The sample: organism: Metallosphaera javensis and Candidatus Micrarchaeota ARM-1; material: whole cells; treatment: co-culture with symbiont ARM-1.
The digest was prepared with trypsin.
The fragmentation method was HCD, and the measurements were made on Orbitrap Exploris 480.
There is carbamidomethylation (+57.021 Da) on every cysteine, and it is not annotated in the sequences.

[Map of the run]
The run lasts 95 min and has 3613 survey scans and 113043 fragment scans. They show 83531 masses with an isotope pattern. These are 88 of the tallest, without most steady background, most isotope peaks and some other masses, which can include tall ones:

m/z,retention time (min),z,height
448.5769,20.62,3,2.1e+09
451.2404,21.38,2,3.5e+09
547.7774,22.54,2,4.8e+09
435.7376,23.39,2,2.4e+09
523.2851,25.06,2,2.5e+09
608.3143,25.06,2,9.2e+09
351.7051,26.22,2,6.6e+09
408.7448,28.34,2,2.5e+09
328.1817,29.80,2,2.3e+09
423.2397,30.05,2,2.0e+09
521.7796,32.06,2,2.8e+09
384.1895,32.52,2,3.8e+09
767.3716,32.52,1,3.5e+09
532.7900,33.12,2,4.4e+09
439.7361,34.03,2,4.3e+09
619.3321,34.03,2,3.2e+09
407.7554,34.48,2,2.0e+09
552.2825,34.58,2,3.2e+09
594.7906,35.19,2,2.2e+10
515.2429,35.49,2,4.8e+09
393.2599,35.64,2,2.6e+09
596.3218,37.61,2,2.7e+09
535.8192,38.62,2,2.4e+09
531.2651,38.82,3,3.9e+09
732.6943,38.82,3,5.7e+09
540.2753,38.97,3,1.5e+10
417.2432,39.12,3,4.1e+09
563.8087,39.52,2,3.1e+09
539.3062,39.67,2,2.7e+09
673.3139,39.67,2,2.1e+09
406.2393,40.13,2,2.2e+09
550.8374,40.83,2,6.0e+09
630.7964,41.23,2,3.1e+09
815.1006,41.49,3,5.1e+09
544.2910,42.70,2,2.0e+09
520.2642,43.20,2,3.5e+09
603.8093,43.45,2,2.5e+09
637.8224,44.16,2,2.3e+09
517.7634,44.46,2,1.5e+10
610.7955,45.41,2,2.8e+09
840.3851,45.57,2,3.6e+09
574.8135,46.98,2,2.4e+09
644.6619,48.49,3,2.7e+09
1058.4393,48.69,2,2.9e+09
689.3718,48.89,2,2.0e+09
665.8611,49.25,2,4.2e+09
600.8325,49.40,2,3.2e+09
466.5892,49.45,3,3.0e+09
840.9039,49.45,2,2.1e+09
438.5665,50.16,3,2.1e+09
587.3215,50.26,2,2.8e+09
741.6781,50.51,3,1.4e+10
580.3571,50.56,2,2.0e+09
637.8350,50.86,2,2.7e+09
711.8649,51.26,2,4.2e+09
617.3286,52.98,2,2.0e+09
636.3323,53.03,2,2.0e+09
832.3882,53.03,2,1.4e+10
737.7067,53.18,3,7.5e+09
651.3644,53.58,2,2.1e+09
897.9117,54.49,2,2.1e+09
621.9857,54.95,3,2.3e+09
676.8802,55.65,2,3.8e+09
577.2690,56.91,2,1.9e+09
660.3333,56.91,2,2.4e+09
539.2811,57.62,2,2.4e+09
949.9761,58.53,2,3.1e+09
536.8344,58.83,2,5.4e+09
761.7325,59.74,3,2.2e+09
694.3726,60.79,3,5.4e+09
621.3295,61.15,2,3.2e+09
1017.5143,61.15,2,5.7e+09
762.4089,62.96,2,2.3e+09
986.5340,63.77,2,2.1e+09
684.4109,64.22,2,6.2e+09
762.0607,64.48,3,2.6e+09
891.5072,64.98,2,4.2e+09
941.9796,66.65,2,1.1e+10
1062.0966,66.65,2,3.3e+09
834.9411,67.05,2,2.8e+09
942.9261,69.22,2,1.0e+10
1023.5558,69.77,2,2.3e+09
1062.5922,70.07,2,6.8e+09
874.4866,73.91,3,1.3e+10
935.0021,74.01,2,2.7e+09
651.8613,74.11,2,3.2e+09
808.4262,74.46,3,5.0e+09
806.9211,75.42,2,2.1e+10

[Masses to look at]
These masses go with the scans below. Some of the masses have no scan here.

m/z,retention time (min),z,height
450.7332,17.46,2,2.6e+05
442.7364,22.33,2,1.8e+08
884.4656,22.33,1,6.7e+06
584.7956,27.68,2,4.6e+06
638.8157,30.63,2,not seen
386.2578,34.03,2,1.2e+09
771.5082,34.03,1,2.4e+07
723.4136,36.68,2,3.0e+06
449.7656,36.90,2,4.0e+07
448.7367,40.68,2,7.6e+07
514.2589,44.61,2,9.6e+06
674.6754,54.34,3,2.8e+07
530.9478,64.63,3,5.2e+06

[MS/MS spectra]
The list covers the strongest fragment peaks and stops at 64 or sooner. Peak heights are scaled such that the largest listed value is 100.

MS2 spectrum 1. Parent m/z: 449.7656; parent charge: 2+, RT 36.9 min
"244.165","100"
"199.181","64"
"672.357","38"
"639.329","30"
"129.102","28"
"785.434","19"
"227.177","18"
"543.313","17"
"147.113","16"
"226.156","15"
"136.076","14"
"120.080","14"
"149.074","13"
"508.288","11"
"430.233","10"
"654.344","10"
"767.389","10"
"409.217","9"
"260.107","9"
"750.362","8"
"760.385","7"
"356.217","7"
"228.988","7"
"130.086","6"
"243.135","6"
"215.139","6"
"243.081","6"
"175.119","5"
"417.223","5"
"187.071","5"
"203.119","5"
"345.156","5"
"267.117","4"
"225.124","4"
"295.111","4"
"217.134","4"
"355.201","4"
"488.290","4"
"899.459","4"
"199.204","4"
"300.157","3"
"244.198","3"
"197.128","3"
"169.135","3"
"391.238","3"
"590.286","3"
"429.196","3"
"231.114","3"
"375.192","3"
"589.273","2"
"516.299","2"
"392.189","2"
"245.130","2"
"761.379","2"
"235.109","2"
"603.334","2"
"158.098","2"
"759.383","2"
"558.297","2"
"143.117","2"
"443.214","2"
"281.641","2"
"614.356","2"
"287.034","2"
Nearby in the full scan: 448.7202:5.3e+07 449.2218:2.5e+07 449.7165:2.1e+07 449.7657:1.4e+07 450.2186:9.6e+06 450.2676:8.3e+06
Identified fragments:
y1 147.113
y2 244.165
y4 430.233
y5 543.313
y6 672.357
y7 785.434
b2 227.177
b3 356.217
y1-H2O 129.102
y1-NH3 130.086
y2-H2O 226.156
y3-H2O 355.201
y6-H2O 654.344
a2 199.181
internal GE 187.071
internal IE-CO 215.139
internal IE-H2O 225.124
internal IE 243.135
internal ELG 300.157
internal ELGE 429.196
Match: LIELGEPK (95%)

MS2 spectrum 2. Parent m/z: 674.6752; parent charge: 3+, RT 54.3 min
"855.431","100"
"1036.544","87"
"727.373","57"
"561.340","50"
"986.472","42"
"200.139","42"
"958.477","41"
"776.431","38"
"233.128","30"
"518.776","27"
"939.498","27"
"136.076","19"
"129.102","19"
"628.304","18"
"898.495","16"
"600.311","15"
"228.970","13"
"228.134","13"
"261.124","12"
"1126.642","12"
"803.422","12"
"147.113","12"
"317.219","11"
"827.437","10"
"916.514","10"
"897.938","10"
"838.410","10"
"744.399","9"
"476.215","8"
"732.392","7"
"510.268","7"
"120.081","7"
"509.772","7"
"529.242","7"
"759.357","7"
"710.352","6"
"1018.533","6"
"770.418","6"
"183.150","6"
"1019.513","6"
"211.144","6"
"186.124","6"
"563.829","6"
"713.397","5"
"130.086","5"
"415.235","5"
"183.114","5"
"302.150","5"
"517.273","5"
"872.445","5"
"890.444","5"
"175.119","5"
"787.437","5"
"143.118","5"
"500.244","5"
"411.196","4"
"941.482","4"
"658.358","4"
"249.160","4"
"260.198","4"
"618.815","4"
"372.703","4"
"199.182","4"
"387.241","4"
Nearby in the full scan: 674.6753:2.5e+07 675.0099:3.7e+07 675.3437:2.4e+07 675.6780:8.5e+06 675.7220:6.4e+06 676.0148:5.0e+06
Identified fragments:
y1 147.113
y2 260.198
y3 317.219
y5 561.340
y7 776.431
y8 939.498
y9 1036.544
y9^2 518.776
y15^2 897.938
b2 228.134
b6 727.373
b7 855.431
b8 986.472
y1-H2O 129.102
y1-NH3 130.086
y6-NH3 658.358
y9-H2O 1018.533
y9-NH3 1019.513
y9-H2O^2 509.772
y9-NH3^2 510.268
b6-NH3 710.352
b7-NH3 838.410
a2 200.139
a7 827.437
a8 958.477
internal PY-CO 233.128
internal PY 261.124
internal PFG 302.150
internal PFGL 415.235
internal PYTN 476.215
internal VRED 500.244
immonium F 120.081
immonium Y 136.076
Match: NLVREDQMPYTNPFGLK (99%)

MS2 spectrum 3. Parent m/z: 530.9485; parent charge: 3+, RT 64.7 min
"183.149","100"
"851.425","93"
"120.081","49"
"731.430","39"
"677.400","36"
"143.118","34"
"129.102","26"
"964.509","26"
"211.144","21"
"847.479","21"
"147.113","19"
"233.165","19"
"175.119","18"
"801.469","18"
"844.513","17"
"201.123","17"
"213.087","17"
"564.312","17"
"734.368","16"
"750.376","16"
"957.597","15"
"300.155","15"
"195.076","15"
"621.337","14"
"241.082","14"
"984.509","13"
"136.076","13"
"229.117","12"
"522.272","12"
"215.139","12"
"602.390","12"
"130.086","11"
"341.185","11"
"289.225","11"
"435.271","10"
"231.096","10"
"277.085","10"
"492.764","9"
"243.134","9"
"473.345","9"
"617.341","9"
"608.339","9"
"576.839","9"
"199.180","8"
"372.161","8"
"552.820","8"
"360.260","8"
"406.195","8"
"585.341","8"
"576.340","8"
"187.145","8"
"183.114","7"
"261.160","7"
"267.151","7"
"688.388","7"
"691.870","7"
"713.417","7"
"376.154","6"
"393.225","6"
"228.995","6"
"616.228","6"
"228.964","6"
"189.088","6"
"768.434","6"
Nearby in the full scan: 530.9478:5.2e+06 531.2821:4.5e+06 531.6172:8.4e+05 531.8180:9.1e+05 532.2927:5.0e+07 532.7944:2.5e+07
Identified fragments:
y1 147.113
y2 289.225
y3 360.260
y4 473.345
y5 602.390
y6 731.430
y7 844.513
y8 957.597
y9^2 552.820
y10^2 617.341
y1-H2O 129.102
y1-NH3 130.086
y6-H2O 713.417
y10-CH4SO^2 585.341
y10-H2O^2 608.339
b2-H2O 241.082
b5-H2O 616.228
a2 231.096
Match: EEVEM[Oxidation]LIEELAK[Methyl]K (90%)

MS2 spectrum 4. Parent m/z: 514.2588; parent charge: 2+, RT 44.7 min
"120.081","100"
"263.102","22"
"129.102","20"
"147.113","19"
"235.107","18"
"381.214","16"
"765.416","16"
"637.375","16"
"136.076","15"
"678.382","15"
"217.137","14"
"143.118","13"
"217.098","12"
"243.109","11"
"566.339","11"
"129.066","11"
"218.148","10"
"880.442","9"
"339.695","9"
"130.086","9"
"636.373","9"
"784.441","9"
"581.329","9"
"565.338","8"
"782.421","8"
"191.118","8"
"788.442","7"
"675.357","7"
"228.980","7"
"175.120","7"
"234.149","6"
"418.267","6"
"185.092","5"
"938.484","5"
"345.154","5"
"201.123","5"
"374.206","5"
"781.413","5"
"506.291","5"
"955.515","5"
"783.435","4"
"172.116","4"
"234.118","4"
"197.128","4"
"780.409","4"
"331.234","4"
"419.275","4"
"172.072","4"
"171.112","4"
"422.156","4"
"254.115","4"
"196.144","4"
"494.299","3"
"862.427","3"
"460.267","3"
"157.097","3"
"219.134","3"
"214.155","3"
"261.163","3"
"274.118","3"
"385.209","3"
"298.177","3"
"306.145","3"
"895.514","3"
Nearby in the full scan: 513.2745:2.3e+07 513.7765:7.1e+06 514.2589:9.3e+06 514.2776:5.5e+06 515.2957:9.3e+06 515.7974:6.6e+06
Identified fragments:
y1 147.113
y3 381.214
y4 494.299
y5 581.329
y6 678.382
y6^2 339.695
y7 765.416
y8 880.442
b2 263.102
y1-H2O 129.102
y1-NH3 130.086
y7-H2O^2 374.206
y8-H2O 862.427
a2 235.107
internal SP-CO 157.097
internal SP 185.092
internal SI 201.123
internal PSI 298.177
internal SPSI 385.209
immonium F 120.081
Match: FDSPSIFSK (99%)

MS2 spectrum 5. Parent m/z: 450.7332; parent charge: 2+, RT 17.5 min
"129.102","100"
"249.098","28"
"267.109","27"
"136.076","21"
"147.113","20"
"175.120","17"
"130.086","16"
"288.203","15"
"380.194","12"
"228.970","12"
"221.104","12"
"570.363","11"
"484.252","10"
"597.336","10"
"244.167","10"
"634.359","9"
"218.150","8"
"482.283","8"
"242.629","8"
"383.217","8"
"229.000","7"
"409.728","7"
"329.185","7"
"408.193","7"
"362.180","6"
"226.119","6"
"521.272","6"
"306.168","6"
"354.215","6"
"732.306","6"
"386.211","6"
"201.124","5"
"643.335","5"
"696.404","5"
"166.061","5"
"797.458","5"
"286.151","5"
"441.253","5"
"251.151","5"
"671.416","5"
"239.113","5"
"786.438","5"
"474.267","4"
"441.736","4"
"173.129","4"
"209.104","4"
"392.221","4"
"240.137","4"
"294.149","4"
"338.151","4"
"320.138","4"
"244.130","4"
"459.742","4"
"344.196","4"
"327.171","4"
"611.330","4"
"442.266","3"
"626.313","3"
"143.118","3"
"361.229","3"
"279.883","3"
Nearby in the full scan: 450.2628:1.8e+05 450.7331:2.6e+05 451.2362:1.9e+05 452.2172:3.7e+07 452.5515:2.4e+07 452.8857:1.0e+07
Identified fragments:
y1 147.113
y2 294.149
y3 408.193
y4 521.272
y5 634.359
y6^2 386.211
b2 267.109
b3 380.194
y1-H2O 129.102
y1-NH3 130.086
y3-CH4SO 344.196
y5-CH4SO 570.363
y6-CH4SO^2 354.215
b2-H2O 249.098
b3-H2O 362.180
a2 239.113
Match: EHILNM[Oxidation]K (99%)

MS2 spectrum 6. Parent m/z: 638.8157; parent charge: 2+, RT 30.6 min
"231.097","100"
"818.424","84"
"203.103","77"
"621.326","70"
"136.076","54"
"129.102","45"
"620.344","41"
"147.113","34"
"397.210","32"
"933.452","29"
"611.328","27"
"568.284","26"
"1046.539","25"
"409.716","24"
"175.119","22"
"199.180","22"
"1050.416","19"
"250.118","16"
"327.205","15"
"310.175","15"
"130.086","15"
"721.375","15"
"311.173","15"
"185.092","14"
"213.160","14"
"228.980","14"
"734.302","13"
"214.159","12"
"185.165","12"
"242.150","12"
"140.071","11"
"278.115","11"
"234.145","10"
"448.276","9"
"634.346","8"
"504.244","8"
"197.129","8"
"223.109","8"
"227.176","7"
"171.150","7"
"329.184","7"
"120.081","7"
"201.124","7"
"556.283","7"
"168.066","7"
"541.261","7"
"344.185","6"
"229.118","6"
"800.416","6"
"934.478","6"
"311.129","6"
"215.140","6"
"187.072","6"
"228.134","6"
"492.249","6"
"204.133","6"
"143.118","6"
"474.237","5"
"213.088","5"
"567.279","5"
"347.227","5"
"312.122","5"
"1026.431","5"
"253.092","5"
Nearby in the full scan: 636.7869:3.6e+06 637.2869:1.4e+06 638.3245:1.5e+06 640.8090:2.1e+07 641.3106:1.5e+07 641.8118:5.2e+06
Identified fragments:
y1 147.113
y2 234.145
y3 347.227
y4 448.276
y6 634.346
y7 721.375
y8 818.424
y8^2 409.716
y9 933.452
y10 1046.539
b2 231.097
b3 344.185
y1-H2O 129.102
y1-NH3 130.086
y8-H2O 800.416
b2-H2O 213.088
a2 203.103
Match: TEIDPSGETLSK (99%)

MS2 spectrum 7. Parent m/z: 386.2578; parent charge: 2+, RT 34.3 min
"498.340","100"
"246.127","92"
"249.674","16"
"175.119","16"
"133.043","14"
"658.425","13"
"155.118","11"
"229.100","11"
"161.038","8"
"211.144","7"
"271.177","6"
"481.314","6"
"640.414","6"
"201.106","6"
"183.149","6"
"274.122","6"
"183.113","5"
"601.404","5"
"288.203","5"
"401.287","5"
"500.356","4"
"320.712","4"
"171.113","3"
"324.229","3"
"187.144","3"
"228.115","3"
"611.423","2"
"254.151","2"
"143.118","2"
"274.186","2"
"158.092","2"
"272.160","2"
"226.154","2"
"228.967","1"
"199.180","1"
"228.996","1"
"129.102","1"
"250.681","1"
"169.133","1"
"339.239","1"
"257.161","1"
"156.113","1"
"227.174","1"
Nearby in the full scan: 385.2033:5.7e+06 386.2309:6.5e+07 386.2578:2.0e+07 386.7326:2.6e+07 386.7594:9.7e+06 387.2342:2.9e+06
Identified fragments:
y1 175.119
y2 288.203
y4 500.356
y4^2 250.681
y5 601.404
y6 658.425
b2 171.113
b3 272.160
y1-NH3 158.092
y2-NH3 271.177
y6-H2O 640.414
y6-H2O^2 320.712
b3-H2O 254.151
a2 143.118
Match: LGTIVIR (85%)

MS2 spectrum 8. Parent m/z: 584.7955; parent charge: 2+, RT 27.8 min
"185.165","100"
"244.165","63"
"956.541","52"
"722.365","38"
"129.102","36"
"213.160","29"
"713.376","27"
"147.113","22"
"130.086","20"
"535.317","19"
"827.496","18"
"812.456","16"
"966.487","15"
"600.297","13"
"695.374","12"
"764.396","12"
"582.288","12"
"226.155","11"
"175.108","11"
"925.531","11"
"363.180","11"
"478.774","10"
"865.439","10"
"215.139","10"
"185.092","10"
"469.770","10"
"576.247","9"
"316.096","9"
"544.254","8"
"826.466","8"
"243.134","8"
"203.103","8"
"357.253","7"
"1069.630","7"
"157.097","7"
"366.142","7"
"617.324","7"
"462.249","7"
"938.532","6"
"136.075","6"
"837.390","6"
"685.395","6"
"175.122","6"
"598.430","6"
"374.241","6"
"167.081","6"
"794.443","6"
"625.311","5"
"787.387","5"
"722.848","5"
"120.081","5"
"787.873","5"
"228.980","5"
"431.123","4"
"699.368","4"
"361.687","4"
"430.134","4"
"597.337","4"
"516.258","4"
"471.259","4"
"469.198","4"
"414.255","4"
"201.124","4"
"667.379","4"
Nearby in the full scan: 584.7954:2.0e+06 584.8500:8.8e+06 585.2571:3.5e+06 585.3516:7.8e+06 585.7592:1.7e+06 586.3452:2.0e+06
Identified fragments:
y1 147.113
y4 374.241
y6 617.324
y7 764.396
y8 865.439
y9 966.487
b2 203.103
y1-H2O 129.102
y1-NH3 130.086
y6-NH3 600.297
b2-H2O 185.092
a2 175.108
immonium F 120.081
Match: TTTTFNEGGLK (99%)

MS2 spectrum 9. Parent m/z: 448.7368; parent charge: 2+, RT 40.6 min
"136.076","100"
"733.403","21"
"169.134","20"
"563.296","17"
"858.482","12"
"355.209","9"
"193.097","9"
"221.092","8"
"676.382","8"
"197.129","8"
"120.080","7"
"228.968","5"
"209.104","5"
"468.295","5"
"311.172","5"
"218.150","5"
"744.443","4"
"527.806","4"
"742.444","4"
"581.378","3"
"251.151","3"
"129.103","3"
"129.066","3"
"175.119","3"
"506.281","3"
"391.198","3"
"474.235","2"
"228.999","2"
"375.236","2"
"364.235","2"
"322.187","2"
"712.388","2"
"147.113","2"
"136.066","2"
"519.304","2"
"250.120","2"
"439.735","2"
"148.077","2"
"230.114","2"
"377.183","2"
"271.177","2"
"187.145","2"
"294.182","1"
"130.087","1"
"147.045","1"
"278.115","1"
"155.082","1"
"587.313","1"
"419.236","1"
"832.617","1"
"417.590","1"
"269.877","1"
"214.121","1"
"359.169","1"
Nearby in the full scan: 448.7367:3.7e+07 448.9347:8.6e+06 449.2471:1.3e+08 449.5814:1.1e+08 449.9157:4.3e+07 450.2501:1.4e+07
Identified fragments:
y1 175.119
y3 375.236
y4 506.281
y5 563.296
y6 676.382
y7 733.403
b2 221.092
b4 391.198
y2-NH3 271.177
a2 193.097
parent-H2O^2 439.735
immonium Y 136.076
Match: YGLGMSLR (99%)

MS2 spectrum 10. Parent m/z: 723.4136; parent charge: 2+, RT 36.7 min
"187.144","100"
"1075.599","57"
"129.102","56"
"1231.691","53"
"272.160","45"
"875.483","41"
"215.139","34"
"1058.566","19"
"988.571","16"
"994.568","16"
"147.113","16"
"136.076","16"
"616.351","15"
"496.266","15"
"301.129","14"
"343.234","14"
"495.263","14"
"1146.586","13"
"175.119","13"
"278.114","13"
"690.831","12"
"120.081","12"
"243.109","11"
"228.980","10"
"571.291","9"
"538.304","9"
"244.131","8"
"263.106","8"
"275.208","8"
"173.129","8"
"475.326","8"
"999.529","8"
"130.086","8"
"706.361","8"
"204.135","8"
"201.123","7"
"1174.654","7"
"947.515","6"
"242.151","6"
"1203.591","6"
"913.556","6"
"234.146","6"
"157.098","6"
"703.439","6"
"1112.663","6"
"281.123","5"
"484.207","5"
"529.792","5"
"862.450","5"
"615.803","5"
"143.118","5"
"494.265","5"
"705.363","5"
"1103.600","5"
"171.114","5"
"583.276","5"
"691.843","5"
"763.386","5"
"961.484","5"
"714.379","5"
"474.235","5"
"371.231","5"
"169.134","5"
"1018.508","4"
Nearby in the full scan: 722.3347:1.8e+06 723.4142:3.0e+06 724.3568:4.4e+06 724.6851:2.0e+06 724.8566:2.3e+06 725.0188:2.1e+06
Identified fragments:
y1 147.113
y2 275.208
y4 475.326
y6 703.439
y8 875.483
y9 988.571
y10 1075.599
y10^2 538.304
y12 1231.691
y12^2 616.351
b2 215.139
b3 272.160
b4 371.231
y1-H2O 129.102
y1-NH3 130.086
y10-NH3 1058.566
y10-NH3^2 529.792
a2 187.144
a4 343.234
internal IG-CO 143.118
internal GV 157.098
internal IG 171.114
internal SI-CO 173.129
internal SI 201.123
internal GVS 244.131
Match: TIGVSIGDEVTVKK (99%)

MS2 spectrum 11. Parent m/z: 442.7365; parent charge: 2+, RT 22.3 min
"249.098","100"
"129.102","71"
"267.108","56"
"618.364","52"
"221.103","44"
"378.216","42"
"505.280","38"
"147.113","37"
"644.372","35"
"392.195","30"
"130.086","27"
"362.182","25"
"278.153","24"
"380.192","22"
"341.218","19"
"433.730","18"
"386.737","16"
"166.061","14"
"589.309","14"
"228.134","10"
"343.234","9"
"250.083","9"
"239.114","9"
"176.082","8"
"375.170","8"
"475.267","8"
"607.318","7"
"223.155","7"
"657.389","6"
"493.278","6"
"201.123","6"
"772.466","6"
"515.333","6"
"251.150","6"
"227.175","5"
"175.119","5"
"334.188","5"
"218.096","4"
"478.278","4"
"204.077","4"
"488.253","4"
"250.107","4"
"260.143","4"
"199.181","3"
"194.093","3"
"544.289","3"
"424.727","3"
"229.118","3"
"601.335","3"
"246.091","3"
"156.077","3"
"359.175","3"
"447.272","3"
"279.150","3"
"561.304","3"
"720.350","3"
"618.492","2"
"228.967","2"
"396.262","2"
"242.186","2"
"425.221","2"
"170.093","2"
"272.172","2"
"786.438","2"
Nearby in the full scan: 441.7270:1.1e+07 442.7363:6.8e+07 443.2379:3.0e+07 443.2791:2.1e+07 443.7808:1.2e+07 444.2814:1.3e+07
Compared with scan 5, this peptide measures about 15.99 Da lighter. Shared peaks include scan 5's b2, b3 and y1. Shifted by that mass, divided by the ion's charge: scan 5's y2 to 278.153, y3 to 392.195, y4 to 505.280, y5 to 618.364, y6^2 to 378.216.
Identified fragments:
y1 147.113
y2 278.153
y3 392.195
y4 505.280
y5 618.364
y6^2 378.216
b2 267.108
b3 380.192
b4 493.278
b5 607.318
y1-H2O 129.102
y1-NH3 130.086
y2-H2O 260.143
y3-NH3 375.170
y4-NH3 488.253
y5-NH3 601.335
b2-H2O 249.098
b3-H2O 362.182
b4-H2O 475.267
b5-H2O 589.309
b6-H2O 720.350
a2 239.114
parent-H2O^2 433.730
internal IL-CO 199.181
internal NM-CO 218.096
internal HI-CO 223.155
internal IL 227.175
internal LN 228.134
internal NM 246.091
internal HI 251.150
internal ILN 341.218
internal LNM 359.175
internal HILN 478.278
Match: EHILNMK (99%)

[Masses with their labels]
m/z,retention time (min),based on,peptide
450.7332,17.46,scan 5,EHILNM[Oxidation]K
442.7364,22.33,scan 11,EHILNMK
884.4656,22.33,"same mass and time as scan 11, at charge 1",EHILNMK
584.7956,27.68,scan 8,TTTTFNEGGLK
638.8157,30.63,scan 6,TEIDPSGETLSK
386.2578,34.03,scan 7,LGTIVIR
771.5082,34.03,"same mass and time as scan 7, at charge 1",LGTIVIR
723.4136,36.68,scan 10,TIGVSIGDEVTVKK
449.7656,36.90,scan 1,LIELGEPK
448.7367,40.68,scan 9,YGLGMSLR
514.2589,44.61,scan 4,FDSPSIFSK
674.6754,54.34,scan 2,NLVREDQMPYTNPFGLK
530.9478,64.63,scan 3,EEVEM[Oxidation]LIEELAK[Methyl]K